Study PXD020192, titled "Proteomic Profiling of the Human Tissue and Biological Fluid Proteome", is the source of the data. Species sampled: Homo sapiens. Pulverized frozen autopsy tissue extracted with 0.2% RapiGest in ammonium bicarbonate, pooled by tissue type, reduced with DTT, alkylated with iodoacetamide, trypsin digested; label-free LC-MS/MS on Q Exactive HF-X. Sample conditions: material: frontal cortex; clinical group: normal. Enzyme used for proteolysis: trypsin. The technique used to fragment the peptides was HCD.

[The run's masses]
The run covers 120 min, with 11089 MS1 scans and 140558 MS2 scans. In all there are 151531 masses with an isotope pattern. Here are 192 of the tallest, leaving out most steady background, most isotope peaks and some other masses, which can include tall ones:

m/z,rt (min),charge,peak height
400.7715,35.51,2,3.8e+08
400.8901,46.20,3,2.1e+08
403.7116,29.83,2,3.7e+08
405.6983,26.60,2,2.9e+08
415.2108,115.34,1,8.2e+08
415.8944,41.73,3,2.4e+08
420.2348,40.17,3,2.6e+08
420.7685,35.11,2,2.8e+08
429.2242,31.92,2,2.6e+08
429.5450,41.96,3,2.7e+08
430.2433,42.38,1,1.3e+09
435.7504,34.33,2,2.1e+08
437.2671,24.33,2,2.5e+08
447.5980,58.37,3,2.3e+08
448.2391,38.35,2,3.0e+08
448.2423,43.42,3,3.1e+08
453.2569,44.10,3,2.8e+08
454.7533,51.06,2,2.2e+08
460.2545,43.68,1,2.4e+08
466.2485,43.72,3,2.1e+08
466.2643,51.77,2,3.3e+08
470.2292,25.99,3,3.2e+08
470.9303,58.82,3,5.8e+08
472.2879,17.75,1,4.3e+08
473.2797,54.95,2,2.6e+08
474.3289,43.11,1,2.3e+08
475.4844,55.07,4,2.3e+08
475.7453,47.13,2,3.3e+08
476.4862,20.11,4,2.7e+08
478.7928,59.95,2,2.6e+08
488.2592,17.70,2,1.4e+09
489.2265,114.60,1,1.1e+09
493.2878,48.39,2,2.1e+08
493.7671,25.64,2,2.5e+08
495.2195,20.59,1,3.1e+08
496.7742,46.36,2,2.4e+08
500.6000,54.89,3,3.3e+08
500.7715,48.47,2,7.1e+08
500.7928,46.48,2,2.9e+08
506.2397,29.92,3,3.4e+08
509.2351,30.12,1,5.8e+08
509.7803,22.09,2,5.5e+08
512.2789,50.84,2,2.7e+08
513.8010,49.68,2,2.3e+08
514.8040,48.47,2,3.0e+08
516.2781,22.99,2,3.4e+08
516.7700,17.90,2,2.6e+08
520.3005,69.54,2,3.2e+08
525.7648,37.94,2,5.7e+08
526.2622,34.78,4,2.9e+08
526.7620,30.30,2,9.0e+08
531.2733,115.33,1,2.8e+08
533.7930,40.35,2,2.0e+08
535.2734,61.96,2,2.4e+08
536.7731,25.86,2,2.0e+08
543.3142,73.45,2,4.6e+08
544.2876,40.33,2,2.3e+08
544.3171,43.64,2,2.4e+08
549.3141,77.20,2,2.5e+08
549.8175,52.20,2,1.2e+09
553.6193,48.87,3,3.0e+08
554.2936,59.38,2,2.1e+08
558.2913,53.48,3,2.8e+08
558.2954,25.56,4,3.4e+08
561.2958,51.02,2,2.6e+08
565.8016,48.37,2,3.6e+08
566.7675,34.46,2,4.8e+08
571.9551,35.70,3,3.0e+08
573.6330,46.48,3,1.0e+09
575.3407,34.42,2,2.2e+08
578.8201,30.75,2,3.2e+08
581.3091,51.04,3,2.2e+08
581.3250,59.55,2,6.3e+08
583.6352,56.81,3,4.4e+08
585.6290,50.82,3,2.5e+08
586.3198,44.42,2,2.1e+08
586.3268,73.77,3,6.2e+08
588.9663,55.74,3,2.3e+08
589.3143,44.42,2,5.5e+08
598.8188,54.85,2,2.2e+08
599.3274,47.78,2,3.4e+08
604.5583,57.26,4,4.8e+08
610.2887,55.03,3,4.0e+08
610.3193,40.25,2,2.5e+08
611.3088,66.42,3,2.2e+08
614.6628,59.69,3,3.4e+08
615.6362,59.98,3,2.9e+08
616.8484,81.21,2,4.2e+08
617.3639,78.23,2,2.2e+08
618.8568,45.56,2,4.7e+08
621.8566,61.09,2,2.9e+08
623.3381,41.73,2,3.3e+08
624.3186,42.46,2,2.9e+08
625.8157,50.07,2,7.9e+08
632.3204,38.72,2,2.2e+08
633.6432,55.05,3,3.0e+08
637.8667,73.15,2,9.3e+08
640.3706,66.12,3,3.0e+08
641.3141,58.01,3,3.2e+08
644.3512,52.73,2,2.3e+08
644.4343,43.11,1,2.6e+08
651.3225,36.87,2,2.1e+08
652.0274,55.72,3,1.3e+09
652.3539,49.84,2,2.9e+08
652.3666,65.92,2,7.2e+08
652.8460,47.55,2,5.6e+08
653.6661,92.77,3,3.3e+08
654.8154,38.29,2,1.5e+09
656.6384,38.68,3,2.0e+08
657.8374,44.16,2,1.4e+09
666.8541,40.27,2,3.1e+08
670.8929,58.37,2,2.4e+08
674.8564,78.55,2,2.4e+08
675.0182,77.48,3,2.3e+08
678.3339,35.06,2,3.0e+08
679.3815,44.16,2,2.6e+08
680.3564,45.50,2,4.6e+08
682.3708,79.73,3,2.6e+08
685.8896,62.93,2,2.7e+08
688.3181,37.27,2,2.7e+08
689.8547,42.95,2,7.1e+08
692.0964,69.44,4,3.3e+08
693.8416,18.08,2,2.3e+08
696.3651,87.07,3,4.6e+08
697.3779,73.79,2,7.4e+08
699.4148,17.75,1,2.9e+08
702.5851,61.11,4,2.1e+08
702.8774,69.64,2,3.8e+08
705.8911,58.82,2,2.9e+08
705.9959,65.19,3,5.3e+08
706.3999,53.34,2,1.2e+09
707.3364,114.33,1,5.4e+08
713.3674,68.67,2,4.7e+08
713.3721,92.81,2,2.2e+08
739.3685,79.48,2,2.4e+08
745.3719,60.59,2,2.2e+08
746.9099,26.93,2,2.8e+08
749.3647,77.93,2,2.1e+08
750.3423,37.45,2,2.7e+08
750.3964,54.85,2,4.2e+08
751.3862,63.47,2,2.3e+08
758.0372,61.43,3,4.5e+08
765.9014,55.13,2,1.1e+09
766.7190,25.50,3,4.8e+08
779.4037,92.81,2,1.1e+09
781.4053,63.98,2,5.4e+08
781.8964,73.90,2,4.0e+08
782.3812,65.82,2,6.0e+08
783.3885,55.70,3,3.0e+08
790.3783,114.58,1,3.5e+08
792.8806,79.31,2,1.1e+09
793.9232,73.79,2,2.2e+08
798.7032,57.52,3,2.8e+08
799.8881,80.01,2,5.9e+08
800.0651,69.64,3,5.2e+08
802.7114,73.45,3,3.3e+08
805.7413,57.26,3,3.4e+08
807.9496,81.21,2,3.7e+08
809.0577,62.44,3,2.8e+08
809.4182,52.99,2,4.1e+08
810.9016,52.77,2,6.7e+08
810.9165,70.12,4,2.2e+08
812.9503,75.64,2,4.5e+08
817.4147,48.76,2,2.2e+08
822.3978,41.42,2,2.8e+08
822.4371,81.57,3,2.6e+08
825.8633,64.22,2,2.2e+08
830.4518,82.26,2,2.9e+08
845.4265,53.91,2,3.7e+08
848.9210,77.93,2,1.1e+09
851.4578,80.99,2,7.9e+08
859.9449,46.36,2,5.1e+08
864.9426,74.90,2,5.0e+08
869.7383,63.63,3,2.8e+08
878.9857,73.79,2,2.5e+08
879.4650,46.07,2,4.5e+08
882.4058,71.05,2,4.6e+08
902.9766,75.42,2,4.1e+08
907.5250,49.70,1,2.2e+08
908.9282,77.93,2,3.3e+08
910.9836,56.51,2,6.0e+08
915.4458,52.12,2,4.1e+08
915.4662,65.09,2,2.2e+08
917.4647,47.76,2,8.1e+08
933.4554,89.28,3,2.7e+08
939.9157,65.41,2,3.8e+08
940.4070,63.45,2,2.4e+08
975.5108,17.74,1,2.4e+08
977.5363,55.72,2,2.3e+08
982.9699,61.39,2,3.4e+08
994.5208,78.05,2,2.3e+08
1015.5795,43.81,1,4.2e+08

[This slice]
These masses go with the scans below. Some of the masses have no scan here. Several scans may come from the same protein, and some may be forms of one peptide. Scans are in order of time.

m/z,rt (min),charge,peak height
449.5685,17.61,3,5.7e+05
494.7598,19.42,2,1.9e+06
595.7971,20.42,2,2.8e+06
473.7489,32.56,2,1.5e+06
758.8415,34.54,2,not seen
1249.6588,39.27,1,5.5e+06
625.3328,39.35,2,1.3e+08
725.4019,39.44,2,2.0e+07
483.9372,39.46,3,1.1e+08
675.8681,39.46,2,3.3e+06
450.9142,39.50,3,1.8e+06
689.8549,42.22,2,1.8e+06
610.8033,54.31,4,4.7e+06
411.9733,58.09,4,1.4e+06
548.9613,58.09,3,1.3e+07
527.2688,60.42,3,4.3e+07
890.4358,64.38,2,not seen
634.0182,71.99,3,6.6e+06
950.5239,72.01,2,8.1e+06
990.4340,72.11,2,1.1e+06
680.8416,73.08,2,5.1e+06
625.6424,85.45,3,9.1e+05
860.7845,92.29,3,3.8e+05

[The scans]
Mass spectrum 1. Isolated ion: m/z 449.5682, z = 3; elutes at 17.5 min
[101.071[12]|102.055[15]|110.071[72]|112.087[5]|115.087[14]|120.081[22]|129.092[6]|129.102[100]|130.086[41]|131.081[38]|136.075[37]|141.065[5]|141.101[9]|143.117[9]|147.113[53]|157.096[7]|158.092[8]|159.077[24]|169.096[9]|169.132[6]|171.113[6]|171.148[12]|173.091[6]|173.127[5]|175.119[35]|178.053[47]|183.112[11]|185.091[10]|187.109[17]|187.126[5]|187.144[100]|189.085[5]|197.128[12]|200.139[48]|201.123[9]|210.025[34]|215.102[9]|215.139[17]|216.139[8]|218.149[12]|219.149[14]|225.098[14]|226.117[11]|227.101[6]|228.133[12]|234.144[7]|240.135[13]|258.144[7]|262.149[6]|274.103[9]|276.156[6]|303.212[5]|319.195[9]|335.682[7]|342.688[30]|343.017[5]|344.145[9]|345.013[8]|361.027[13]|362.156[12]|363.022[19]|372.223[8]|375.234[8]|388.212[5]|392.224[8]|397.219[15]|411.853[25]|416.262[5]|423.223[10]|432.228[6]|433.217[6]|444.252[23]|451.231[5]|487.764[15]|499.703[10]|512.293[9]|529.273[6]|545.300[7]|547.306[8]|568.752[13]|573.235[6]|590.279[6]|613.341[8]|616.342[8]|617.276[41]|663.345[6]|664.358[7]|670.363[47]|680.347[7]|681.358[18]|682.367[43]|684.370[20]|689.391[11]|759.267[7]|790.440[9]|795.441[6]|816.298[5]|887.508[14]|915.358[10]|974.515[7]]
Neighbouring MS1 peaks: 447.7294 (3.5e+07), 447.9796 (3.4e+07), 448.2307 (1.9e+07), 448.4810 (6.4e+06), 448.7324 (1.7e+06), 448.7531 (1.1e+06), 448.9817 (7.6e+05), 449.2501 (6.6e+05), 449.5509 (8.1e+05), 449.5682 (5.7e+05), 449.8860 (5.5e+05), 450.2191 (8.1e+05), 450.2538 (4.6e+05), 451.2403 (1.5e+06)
Interpretation: SADVSPTTEGVKR
P(correct): 0.90
Lower-ranked matches: -
Labelled peaks: 102.06: immonium E, 112.09: immonium R-NH3, 131.08: a2, 141.07: b2-H2O, 158.09: y1-NH3, 159.08: b2, 175.12: y1, 274.10: b3, 303.21: y2, 444.25: y8(2+), 487.76: y9(2+), 689.39: y6, 790.44: y7, 887.51: y8, 974.52: y9

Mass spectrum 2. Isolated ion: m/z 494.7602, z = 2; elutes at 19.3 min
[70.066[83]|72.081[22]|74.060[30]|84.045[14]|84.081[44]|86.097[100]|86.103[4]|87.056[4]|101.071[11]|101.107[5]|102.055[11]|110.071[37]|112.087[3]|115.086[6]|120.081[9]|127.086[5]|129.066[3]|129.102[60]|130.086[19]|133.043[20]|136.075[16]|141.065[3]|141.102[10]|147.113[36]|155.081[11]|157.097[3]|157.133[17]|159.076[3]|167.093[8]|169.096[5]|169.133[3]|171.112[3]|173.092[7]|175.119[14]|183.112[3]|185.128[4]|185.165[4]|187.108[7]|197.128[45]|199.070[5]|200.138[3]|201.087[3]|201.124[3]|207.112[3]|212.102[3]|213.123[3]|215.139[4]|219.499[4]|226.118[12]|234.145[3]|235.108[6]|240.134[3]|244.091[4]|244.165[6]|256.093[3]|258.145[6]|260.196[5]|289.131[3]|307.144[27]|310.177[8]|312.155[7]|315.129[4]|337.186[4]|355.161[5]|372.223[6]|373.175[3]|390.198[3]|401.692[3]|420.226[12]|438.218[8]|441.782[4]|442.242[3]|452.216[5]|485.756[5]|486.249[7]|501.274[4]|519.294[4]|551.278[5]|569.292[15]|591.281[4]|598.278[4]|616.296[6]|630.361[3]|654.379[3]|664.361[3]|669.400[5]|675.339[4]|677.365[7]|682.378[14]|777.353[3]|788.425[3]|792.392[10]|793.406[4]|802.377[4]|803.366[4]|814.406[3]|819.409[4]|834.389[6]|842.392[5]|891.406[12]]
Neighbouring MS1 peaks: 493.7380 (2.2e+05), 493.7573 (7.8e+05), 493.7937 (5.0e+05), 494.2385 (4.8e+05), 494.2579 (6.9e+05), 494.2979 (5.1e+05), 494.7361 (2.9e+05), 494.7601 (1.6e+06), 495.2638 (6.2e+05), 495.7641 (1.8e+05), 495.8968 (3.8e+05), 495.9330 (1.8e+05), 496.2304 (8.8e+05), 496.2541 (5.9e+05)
Interpretation: RQHFLC[Carbamidomethyl]K
P(correct): 0.45
Lower-ranked matches: GVESPVIC[Carbamidomethyl]K [0.10]
Labelled peaks for the leading candidate: 84.05: immonium Q-NH3, 84.08: immonium K-NH3, 86.10: immonium L/I, 101.07: immonium Q, 101.11: immonium K, 110.07: immonium H, 112.09: immonium R-NH3, 120.08: immonium F, 129.10: y1-H2O, 130.09: y1-NH3, 133.04: immonium C(cam), 147.11: y1, 289.13: y2-H2O, 307.14: y2, 420.23: y3, 485.76: parent-H2O(2+), 486.25: parent-NH3(2+), 551.28: b4-H2O, 569.29: b4, 654.38: a5, 664.36: b5-H2O, 682.38: b5

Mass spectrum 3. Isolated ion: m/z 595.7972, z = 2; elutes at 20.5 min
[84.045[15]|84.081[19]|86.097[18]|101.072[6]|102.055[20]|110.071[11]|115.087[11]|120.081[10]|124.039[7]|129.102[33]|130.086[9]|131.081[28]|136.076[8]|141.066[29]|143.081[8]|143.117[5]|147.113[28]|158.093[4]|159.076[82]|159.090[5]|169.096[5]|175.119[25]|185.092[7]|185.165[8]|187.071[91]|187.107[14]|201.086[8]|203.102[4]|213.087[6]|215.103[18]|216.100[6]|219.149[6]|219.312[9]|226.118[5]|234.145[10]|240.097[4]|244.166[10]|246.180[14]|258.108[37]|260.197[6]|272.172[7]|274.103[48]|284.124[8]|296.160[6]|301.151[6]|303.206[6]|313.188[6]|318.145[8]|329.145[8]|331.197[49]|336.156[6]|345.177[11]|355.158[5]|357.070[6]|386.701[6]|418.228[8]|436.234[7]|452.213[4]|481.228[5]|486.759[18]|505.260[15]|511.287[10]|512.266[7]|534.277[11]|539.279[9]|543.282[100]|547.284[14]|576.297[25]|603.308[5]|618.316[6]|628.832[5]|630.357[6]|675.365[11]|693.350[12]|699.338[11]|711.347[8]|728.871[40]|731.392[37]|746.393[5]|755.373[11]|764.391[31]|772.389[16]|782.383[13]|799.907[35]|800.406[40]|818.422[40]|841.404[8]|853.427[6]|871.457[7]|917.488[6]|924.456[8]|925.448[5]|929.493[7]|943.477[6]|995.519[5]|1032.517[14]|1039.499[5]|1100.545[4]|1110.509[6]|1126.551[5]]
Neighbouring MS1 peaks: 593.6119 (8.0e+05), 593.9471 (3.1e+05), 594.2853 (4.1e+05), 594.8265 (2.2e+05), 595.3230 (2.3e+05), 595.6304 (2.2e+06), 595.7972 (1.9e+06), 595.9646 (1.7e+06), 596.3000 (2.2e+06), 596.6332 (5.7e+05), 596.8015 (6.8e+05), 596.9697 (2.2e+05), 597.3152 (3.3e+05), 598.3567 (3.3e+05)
Relative to scan 1, this peptide measures about 156.10 Da lighter. The peaks in common include that scan's b2 and b3. Moved by the same mass: scan 1's y2 to 147.11 (y1 here), y8 to 731.39 (y7 here), y9 to 818.42 (y8 here).
Interpretation: SADVSPTTEGVK
P(correct): 0.99
Lower-ranked matches: -
Labelled peaks: 84.05: immonium E-H2O, 84.08: immonium K-NH3, 102.06: immonium E, 129.10: y1-H2O, 130.09: y1-NH3, 131.08: a2, 141.07: b2-H2O, 147.11: y1, 159.08: b2, 246.18: y2, 274.10: b3, 355.16: b4-H2O, 731.39: y7, 800.41: y8-H2O, 818.42: y8, 917.49: y9, 1032.52: y10

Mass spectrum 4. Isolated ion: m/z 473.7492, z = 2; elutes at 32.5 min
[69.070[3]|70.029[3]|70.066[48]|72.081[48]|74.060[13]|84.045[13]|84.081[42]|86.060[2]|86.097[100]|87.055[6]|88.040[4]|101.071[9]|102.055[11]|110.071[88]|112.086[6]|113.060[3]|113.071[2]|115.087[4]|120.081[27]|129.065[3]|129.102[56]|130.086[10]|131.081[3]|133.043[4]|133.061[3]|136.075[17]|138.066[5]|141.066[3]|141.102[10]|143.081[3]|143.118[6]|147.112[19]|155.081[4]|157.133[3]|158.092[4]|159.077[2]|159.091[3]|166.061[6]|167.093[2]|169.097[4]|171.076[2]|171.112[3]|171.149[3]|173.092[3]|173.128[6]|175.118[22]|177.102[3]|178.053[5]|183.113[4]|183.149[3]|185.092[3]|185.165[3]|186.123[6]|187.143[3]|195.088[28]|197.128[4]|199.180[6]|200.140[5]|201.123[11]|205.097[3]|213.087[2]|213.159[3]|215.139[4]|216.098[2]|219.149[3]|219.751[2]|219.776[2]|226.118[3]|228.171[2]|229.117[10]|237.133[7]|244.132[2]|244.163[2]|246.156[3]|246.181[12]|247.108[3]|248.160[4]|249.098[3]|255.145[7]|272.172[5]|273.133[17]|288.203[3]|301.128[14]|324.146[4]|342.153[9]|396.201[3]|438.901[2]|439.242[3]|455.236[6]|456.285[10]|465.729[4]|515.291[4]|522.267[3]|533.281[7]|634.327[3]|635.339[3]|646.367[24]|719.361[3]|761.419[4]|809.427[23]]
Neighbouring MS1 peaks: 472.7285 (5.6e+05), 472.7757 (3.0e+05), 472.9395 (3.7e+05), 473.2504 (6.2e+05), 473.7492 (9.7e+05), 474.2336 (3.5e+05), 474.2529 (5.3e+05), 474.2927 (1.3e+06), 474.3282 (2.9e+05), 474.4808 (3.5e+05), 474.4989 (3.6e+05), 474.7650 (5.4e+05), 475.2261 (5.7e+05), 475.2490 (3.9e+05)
Interpretation: HYIFNPR
P(correct): 0.98
Lower-ranked matches: -
Labelled peaks: 70.07: immonium P, 86.10: immonium L/I, 87.06: immonium N, 110.07: immonium H, 112.09: immonium R-NH3, 120.08: immonium F, 136.08: immonium Y, 158.09: y1-NH3, 175.12: y1, 255.15: y2-NH3, 272.17: y2, 273.13: a2, 301.13: b2, 396.20: b3-H2O, 533.28: y4, 646.37: y5, 809.43: y6

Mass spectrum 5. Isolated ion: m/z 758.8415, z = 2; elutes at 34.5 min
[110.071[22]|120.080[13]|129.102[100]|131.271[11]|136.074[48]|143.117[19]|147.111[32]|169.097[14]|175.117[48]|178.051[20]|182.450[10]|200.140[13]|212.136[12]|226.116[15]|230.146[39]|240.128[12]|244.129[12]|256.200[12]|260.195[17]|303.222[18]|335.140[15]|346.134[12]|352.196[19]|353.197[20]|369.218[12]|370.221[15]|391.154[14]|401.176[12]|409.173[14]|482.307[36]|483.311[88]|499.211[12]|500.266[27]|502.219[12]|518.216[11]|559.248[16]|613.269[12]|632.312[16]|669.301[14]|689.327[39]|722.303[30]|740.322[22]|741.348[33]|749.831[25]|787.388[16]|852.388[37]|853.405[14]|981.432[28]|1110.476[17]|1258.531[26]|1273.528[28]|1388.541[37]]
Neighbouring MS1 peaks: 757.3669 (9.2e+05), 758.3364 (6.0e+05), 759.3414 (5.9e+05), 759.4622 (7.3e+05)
Interpretation: KDYEEYGPSIC[Carbamidomethyl]R
P(correct): 0.99
Lower-ranked matches: -
Labelled peaks: 136.07: immonium Y, 175.12: y1, 226.12: b2-H2O, 244.13: b2, 335.14: y2, 518.22: b4-H2O, 632.31: y5, 689.33: y6, 749.83: parent-H2O(2+), 852.39: y7, 981.43: y8, 1110.48: y9, 1273.53: y10, 1388.54: y11

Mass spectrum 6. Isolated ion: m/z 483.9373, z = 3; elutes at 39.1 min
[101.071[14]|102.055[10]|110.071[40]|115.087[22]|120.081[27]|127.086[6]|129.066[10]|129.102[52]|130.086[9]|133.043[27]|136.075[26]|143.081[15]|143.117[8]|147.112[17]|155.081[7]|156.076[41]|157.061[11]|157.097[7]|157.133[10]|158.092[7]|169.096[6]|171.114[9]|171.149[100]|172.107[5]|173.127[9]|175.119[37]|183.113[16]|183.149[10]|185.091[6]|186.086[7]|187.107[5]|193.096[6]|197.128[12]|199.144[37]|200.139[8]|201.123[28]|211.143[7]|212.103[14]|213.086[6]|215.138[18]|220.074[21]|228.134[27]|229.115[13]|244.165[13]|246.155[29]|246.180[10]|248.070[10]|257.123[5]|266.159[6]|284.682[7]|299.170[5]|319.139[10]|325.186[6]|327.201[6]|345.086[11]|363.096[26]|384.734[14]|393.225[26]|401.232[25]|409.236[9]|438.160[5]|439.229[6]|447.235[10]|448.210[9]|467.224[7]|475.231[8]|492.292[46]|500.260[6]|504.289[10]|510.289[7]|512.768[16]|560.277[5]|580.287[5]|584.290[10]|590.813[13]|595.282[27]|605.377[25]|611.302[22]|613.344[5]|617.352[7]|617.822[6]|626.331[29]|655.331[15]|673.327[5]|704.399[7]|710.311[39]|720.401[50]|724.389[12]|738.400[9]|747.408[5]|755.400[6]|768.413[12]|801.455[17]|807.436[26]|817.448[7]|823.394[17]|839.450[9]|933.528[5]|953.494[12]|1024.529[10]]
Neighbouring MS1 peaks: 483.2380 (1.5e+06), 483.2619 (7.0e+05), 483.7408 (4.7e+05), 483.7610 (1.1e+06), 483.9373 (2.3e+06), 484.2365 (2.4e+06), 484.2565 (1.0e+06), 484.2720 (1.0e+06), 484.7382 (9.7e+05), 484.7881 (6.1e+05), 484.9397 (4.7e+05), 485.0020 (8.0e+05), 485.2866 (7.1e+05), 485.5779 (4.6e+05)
Interpretation: VVAGVANALAHKYH
P(correct): 0.99
Lower-ranked matches: -
Labelled peaks: 110.07: immonium H, 136.08: immonium Y, 156.08: y1, 171.15: a2, 199.14: b2, 228.13: internal VAG, 257.12: internal ANA, 299.17: internal NAL, 319.14: y2, 327.20: b4, 393.23: internal ALAH, 447.24: y3, 500.26: internal AHKY, 512.77: y9(2+), 584.29: y4, 590.81: y11(2+), 617.82: y12-NH3(2+), 626.33: y12(2+), 655.33: y5, 768.41: y6, 839.45: y7, 953.49: y8, 1024.53: y9

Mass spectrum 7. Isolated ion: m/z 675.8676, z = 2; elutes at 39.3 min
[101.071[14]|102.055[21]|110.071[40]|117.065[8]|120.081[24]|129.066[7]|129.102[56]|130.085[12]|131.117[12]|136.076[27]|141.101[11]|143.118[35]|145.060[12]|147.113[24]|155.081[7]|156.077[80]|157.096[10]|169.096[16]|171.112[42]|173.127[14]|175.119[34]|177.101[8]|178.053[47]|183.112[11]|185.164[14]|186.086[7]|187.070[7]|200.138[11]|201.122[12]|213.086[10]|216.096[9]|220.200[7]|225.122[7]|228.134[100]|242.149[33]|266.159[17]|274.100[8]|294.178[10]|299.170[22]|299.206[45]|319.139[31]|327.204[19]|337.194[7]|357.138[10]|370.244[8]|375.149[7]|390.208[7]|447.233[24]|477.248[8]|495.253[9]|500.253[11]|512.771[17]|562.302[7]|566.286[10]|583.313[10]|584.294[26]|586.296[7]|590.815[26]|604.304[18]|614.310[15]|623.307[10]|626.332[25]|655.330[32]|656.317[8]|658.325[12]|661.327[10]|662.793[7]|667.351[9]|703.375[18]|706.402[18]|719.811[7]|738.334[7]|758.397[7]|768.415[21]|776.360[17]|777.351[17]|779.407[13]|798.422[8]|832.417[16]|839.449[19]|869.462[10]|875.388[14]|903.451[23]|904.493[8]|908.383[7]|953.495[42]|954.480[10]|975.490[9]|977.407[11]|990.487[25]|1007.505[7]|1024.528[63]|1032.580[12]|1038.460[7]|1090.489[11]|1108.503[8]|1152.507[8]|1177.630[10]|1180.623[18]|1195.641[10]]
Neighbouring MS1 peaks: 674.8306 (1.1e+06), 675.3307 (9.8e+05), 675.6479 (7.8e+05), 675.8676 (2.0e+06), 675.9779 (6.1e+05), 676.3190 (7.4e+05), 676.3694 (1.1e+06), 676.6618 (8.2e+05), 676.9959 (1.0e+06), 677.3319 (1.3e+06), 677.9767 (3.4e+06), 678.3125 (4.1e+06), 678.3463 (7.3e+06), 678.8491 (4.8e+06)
Compared with scan 6, this peptide measures about 99.07 Da lighter. The two peak together, so the shorter may have broken off the longer in the ion source. Recurring here: that scan's y5, y6, y7, y8, y9, y9(2+), y11(2+) and y12(2+). Moved by the same mass: that scan's b4 to 228.13 (b3 here).
Interpretation: VAGVANALAHKYH
P(correct): 0.99
Lower-ranked matches: -
Labelled peaks: 101.07: internal AG-CO, 110.07: immonium H, 129.07: internal AG, 129.10: internal GV-CO, 136.08: immonium Y, 143.12: a2, 156.08: y1, 157.10: internal GV, 171.11: b2, 186.09: internal AN, 200.14: a3, 228.13: b3, 266.16: internal HK, 299.17: internal NAL, 299.21: a4, 319.14: y2, 327.20: b4, 447.23: y3, 477.25: y8(2+), 495.25: b6-NH3, 512.77: y9(2+), 562.30: y10(2+), 566.29: b7-NH3, 583.31: b7, 584.29: y4, 590.82: y11(2+), 626.33: y12(2+), 655.33: y5, 667.35: parent-NH3(2+), 768.42: y6, 839.45: y7, 904.49: b10, 953.50: y8, 1007.51: y9-NH3, 1024.53: y9, 1032.58: b11, 1177.63: b12-H2O, 1180.62: y11, 1195.64: b12

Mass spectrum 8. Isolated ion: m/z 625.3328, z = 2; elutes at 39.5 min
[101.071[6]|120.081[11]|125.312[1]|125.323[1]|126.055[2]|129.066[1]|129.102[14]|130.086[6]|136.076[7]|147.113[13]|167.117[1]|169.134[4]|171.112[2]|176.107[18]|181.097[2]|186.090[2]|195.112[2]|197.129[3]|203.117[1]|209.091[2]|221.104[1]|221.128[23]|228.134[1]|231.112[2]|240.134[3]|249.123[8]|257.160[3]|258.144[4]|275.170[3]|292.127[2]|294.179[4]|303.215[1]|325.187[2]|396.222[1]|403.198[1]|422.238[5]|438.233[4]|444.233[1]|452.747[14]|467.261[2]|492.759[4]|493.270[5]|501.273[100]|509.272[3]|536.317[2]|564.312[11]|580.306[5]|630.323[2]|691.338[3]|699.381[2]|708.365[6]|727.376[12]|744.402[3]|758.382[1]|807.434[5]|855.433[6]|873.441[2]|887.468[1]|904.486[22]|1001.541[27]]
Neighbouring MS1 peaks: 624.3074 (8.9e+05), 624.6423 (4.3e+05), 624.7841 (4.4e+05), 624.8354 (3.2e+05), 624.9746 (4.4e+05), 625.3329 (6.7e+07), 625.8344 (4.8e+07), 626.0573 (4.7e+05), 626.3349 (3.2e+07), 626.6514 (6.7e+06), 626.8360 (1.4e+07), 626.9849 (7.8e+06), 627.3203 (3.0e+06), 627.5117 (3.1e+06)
Interpretation: FTPPVQAAYQK
P(correct): 0.99
Lower-ranked matches: -
Labelled peaks: 101.07: immonium Q, 120.08: immonium F, 129.10: y1-H2O, 130.09: y1-NH3, 136.08: immonium Y, 147.11: y1, 167.12: internal PP-CO, 169.13: internal PV-CO, 195.11: internal PP, 197.13: internal PV, 221.13: a2, 228.13: internal VQ, 231.11: b2-H2O, 249.12: b2, 257.16: y2-H2O, 258.14: y2-NH3, 275.17: y2, 292.13: internal YQ, 294.18: internal PPV, 325.19: internal PVQ, 396.22: internal PVQA, 422.24: internal PPVQ, 438.23: y3, 444.23: y8-NH3(2+), 452.75: y8(2+), 467.26: internal PVQAA, 492.76: y9-NH3(2+), 501.27: y9(2+), 509.27: y4, 564.31: internal PPVQAA, 580.31: y5, 630.32: internal PVQAAY, 691.34: y6-NH3, 708.37: y6, 807.43: y7, 887.47: y8-NH3, 904.49: y8, 1001.54: y9

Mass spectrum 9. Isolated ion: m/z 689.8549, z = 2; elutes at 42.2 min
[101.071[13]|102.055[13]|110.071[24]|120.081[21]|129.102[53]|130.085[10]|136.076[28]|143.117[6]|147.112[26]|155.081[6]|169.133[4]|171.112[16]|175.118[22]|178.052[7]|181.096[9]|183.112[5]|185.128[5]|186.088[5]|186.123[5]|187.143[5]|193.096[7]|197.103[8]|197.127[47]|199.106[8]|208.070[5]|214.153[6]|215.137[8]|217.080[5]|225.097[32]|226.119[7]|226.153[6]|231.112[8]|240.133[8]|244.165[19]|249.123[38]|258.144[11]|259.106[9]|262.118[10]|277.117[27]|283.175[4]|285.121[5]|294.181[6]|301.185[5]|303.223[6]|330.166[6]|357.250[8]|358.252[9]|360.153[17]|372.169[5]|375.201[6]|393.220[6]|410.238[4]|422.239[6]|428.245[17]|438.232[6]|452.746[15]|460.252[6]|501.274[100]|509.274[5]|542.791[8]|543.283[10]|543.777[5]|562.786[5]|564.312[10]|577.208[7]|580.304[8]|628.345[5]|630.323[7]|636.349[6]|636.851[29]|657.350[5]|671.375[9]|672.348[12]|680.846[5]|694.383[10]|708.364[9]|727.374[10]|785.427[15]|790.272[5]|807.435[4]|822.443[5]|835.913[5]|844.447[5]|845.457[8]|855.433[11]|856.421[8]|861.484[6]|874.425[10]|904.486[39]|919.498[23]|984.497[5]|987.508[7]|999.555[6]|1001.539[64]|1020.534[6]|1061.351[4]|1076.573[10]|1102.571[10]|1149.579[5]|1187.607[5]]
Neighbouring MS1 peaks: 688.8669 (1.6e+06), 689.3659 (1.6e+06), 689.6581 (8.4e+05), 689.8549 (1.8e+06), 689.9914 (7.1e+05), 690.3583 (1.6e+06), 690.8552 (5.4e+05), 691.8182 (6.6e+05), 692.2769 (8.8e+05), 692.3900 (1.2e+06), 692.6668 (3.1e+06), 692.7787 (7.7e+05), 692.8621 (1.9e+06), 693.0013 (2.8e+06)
Relative to scan 8, the neutral mass is about 129.04 Da heavier. The peaks in common include scan 8's y4, y5, y6, y7, y8, y8(2+), y9 and y9(2+).
Interpretation: EFTPPVQAAYQK
P(correct): 0.99
Lower-ranked matches: -
Labelled peaks: 101.07: immonium Q, 102.06: a1, 120.08: immonium F, 129.10: y1-H2O, 130.09: y1-NH3, 136.08: immonium Y, 147.11: y1, 169.13: internal PV-CO, 171.11: internal TP-CO, 181.10: internal TP-H2O, 197.13: internal PV, 199.11: internal TP, 249.12: a2, 258.14: y2-NH3, 259.11: b2-H2O, 277.12: b2, 294.18: internal PPV, 360.15: b3-H2O, 422.24: internal PPVQ, 438.23: y3, 452.75: y8(2+), 501.27: y9(2+), 509.27: y4, 542.79: y10-H2O(2+), 543.28: y10-NH3(2+), 564.31: internal PPVQAA, 580.30: y5, 630.32: internal PVQAAY, 680.85: parent-H2O(2+), 708.36: y6, 807.44: y7, 904.49: y8, 1001.54: y9, 1102.57: y10
Likely co-fragmented peptide: SHFEC[Carbamidomethyl]EKETPQSLAFTR, 3+, precursor 689.66. Ions: 175.12: y1, 225.10: b2, 694.38: y6, 822.44: y7, 919.50: y8, 1149.58: y10

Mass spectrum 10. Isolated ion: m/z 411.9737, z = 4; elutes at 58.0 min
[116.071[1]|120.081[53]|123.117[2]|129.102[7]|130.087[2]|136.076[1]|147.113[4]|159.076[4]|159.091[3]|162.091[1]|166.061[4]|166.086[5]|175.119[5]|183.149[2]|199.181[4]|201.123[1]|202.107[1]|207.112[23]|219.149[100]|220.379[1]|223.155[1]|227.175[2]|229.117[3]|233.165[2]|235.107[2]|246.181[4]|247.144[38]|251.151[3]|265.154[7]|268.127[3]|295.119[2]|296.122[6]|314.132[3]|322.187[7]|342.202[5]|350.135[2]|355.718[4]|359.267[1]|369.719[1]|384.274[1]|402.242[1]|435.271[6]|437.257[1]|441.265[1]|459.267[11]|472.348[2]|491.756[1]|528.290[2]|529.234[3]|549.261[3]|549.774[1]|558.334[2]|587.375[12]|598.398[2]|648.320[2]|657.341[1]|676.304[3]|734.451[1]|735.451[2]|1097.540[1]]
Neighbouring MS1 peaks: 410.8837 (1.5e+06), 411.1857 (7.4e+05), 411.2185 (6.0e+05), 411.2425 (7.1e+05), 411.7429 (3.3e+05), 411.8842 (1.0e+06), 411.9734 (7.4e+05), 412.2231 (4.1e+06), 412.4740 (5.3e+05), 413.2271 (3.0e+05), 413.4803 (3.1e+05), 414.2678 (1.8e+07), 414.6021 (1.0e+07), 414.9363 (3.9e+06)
Interpretation: RKENPIEDDLIFR
P(correct): 0.99
Lower-ranked matches: -
Labelled peaks: 120.08: immonium F, 175.12: y1, 322.19: y2, 342.20: internal DLI, 369.72: b6(2+), 435.27: y3, 491.76: b8(2+), 528.29: b4, 549.26: b9(2+), 1097.54: b9
Likely co-fragmented peptide: SFDLLVK, 2+, precursor 411.24. Ions: 147.11: y1, 235.11: b2, 246.18: y2, 350.14: b3, 359.27: y3, 472.35: y4, 587.38: y5

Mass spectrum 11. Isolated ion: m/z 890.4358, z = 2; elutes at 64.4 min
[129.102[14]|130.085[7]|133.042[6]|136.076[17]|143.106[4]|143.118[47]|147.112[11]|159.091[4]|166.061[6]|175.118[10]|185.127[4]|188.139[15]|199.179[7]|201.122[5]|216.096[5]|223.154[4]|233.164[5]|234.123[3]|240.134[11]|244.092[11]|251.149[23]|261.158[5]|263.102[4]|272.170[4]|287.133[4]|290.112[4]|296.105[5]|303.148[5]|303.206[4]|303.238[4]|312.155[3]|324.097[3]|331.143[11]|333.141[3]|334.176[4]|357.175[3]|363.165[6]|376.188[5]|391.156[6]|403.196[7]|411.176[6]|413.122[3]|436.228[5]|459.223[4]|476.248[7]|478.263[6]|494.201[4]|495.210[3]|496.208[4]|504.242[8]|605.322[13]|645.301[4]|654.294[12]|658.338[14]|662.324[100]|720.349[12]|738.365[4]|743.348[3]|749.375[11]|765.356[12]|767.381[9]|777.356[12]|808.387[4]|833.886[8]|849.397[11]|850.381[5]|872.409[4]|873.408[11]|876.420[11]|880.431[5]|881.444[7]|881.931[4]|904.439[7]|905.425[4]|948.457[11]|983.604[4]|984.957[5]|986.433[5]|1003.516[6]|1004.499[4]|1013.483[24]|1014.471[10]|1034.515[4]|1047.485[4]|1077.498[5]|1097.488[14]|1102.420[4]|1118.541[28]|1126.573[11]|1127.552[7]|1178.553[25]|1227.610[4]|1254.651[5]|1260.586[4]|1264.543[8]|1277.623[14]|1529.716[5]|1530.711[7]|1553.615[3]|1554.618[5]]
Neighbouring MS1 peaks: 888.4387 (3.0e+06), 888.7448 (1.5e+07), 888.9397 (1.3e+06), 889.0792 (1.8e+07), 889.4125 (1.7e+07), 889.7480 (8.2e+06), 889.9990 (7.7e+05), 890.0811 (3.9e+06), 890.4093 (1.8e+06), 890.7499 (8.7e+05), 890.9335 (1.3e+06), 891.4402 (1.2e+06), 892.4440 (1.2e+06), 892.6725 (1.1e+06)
Interpretation: LHC[Carbamidomethyl]DKLHVDPENFR
P(correct): 0.99
Lower-ranked matches: -
Labelled peaks: 133.04: immonium C(cam), 175.12: y1, 223.15: a2, 251.15: b2, 312.16: internal VDP, 411.18: b3, 413.12: internal HC[Carbamidomethyl]D, 436.23: y3, 645.30: y5-NH3, 654.29: b5, 662.32: y5, 749.38: b6-H2O, 765.36: y12(2+), 767.38: b6, 777.36: y6, 833.89: y13(2+), 876.42: y7, 881.44: parent-H2O(2+), 881.93: parent-NH3(2+), 904.44: b7, 1003.52: b8, 1013.48: y8, 1118.54: b9, 1126.57: y9, 1254.65: y10, 1529.72: y12, 1530.71: y12 M+1

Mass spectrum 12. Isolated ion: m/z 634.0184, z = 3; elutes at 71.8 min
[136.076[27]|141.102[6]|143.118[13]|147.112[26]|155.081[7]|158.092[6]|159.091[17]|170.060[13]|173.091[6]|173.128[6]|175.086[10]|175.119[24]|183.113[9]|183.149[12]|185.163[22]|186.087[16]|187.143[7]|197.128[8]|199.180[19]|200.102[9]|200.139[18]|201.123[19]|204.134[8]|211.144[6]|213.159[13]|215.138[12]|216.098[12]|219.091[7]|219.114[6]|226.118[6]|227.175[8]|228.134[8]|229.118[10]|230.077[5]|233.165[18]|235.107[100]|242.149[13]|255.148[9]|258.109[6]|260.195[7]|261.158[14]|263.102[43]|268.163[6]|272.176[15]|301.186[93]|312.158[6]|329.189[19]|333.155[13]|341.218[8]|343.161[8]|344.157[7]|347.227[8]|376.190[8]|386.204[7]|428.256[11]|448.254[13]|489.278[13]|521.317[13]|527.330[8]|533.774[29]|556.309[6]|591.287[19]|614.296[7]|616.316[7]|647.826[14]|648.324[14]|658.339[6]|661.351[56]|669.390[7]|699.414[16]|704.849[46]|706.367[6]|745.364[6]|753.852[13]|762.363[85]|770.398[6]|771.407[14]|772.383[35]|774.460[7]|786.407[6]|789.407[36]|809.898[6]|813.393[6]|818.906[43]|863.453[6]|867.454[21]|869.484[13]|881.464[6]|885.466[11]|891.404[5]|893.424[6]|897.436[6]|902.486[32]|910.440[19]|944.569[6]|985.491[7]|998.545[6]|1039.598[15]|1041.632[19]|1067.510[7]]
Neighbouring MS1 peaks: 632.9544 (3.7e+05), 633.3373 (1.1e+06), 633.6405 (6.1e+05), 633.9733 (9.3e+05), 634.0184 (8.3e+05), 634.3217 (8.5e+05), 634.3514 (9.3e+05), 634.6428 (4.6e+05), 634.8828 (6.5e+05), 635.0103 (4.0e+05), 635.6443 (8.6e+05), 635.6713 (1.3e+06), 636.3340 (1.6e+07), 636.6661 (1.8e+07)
Interpretation: VLQSQLDTLLQGQESIK
P(correct): 0.99
Lower-ranked matches: -
Labelled peaks: 147.11: y1, 185.16: a2, 213.16: b2, 260.20: y2, 341.22: b3, 344.16: internal QSQ, 347.23: y3, 386.20: y7-H2O(2+), 556.31: b5, 661.35: y6, 669.39: b6, 771.41: y7-H2O, 772.38: y7-NH3, 789.41: y7, 867.45: b8-H2O, 885.47: b8, 902.49: y8, 998.55: b9

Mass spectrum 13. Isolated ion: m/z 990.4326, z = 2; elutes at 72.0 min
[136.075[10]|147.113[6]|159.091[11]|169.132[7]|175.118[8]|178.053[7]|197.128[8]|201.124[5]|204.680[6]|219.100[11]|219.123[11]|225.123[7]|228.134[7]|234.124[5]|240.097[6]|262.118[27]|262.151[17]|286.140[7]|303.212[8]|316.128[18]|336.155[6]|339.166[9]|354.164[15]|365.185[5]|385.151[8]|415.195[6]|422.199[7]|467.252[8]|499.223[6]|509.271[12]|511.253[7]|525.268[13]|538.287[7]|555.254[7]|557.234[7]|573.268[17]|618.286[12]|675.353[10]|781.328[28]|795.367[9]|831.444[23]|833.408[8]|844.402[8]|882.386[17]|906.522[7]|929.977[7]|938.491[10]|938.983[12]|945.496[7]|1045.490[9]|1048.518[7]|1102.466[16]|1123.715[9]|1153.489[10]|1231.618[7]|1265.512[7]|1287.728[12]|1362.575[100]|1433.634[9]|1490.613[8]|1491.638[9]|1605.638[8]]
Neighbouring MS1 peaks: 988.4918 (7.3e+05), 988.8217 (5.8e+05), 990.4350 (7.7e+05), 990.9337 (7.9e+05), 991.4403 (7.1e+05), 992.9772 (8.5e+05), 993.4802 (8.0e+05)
Interpretation: FNLDGAPYGYTPFC[Carbamidomethyl]DSR
P(correct): 0.99
Lower-ranked matches: -
Labelled peaks: 136.08: immonium Y, 175.12: y1, 234.12: a2, 262.12: b2, 262.15: y2, 286.14: internal LDG, 618.29: b6, 781.33: y6, 882.39: y7, 1102.47: y9, 1265.51: y10, 1362.58: y11, 1433.63: y12, 1490.61: y13, 1605.64: y14

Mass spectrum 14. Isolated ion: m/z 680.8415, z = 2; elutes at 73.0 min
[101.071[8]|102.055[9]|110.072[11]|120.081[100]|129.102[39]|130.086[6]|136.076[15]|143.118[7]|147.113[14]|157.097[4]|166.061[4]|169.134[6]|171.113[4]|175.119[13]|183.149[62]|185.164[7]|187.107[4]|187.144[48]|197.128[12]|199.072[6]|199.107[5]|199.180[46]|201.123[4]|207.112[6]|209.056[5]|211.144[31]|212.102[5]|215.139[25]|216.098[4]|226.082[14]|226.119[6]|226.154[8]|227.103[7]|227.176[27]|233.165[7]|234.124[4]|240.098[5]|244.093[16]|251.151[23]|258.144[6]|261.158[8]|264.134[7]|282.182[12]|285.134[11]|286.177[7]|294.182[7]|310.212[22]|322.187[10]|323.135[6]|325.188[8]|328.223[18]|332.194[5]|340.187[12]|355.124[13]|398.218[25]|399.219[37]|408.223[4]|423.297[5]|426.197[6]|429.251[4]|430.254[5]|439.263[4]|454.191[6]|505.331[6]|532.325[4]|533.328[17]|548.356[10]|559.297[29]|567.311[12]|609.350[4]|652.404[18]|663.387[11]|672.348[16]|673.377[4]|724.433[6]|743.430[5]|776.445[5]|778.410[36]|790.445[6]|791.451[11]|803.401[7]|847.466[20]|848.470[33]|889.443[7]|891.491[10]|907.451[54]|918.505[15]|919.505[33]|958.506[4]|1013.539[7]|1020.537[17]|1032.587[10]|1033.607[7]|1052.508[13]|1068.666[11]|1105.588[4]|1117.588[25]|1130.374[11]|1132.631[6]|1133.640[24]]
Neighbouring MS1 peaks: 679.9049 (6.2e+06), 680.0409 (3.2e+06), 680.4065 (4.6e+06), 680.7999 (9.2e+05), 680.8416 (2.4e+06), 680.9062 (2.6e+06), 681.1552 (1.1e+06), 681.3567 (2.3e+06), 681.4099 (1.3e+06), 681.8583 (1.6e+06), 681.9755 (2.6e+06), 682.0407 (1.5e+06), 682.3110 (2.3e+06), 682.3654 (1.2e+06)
Relative to scan 10, the neutral mass is about 284.20 Da lighter. Shared peaks include that scan's y1 and y2. Moved by the same mass: scan 10's b4 to 244.09 (b2 here).
Interpretation: ENPIEDDLIFR
P(correct): 0.99
Lower-ranked matches: -
Labelled peaks: 102.06: a1, 120.08: immonium F, 175.12: y1, 216.10: a2, 226.08: b2-H2O, 244.09: b2, 322.19: y2, 323.14: b3-H2O, 325.19: internal NPI, 332.19: y5(2+), 340.19: internal PIE, 548.36: y4, 559.30: y9(2+), 663.39: y5, 778.41: y6, 889.44: y7-H2O, 907.45: y7, 1020.54: y8, 1117.59: y9

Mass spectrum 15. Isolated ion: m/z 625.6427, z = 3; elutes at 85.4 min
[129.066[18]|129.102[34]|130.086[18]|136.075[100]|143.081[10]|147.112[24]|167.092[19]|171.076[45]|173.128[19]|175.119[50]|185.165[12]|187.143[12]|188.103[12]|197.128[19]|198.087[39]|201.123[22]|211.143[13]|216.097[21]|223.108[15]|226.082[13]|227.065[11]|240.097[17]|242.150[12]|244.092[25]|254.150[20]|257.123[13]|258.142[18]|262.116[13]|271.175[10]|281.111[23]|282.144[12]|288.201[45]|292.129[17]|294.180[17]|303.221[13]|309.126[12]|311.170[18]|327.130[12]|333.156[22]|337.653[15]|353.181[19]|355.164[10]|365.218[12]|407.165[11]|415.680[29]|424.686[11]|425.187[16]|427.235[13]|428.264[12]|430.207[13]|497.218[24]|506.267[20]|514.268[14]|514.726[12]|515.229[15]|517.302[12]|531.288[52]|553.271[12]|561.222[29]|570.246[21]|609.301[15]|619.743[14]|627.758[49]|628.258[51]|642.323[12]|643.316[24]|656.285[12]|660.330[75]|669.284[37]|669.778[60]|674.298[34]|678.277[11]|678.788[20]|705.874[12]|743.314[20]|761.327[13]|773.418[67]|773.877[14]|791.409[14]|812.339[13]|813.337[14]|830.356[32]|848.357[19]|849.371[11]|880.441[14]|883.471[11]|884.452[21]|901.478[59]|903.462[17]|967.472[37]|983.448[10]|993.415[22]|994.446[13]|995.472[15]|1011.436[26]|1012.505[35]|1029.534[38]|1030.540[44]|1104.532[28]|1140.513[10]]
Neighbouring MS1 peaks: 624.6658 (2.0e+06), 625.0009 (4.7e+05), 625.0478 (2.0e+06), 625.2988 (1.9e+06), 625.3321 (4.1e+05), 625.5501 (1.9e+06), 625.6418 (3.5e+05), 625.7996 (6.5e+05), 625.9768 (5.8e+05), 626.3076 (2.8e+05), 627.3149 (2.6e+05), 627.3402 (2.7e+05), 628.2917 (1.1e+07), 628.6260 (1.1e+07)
Interpretation: [Carbamidomethyl]-ASIVDDIHSTFDELQK
P(correct): 0.40
Lower-ranked matches: -
Labelled peaks: 129.07: b1, 129.10: y1-H2O, 130.09: y1-NH3, 147.11: y1, 188.10: a2, 198.09: b2-H2O, 216.10: b2, 258.14: y2-NH3, 311.17: b3-H2O, 517.30: y4, 773.88: y13(2+), 880.44: y7, 967.47: y8, 995.47: b9, 1104.53: y9

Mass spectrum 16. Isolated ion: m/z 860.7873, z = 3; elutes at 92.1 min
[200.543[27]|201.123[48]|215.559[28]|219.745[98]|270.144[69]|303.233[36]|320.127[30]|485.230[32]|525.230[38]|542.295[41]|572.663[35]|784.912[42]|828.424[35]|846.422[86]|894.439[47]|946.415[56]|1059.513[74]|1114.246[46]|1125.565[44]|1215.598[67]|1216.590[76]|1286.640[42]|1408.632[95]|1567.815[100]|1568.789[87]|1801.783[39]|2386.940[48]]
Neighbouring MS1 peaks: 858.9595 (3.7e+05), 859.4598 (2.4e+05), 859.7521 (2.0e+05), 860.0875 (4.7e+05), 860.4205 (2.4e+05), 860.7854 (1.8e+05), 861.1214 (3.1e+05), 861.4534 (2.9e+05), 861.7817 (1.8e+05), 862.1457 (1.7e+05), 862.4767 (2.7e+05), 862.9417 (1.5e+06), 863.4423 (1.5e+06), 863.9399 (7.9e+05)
Interpretation: LSSLQDVQAAPALAGVLW[Dioxidation]DHLSEK
P(correct): 0.35
Lower-ranked matches: -
Labelled peaks: 201.12: b2, 270.14: b3-H2O, 946.42: y7, 1059.51: y8, 1215.60: y10, 1286.64: y11, 1567.82: y14

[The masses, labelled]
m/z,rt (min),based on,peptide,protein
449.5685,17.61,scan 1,SADVSPTTEGVKR,TRIM2
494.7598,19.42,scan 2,RQHFLC[Carbamidomethyl]K (only a guess),-
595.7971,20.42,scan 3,SADVSPTTEGVK,TRIM2
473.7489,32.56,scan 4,HYIFNPR,UGGT1
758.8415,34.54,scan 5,KDYEEYGPSIC[Carbamidomethyl]R,ACTR3B
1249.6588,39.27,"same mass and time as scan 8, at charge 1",FTPPVQAAYQK,HBB (or a close relative)
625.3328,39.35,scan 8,FTPPVQAAYQK,HBB (or a close relative)
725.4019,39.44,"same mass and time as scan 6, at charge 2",VVAGVANALAHKYH,HBB (or a close relative)
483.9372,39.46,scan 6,VVAGVANALAHKYH,HBB (or a close relative)
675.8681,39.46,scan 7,VAGVANALAHKYH,HBB (or a close relative)
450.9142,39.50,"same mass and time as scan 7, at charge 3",VAGVANALAHKYH,HBB (or a close relative)
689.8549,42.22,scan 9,EFTPPVQAAYQK,HBB (or a close relative)
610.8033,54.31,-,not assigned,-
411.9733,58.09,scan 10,RKENPIEDDLIFR,TRIM2
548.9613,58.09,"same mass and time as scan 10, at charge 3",RKENPIEDDLIFR,TRIM2
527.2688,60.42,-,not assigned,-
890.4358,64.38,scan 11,LHC[Carbamidomethyl]DKLHVDPENFR,HBB (or a close relative)
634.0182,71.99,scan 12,VLQSQLDTLLQGQESIK,TRIM2
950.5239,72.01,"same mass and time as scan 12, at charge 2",VLQSQLDTLLQGQESIK,TRIM2
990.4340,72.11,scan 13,FNLDGAPYGYTPFC[Carbamidomethyl]DSR,UGGT1
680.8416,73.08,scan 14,ENPIEDDLIFR,TRIM2
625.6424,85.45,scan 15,[Carbamidomethyl]-ASIVDDIHSTFDELQK (only a guess),"TRIM2, if the peptide is right"
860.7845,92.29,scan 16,LSSLQDVQAAPALAGVLW[Dioxidation]DHLSEK (only a guess),"STK32C, if the peptide is right"

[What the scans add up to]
- Scans 1, 3, 10, 12 and 14: 5 peptides of Tripartite motif-containing protein 2 (TRIM2, Q9C040). These scans cover residues 236-252, 424-436 and 463-475 of its 744 residues. Scan 15 may belong here too.
- Scans 4 and 13: 2 peptides of UDP-glucose:glycoprotein glucosyltransferase 1 (UGGT1, Q9NYU2). These scans cover residues 229-235 and 1373-1389 of its 1555 residues.
- Scans 6, 7, 8, 9 and 11: 5 peptides of Hemoglobin subunit beta (HBB, P68871). These scans cover residues 92-105 and 122-147 of its 147 residues. 3 of the peptides could also come from a close relative.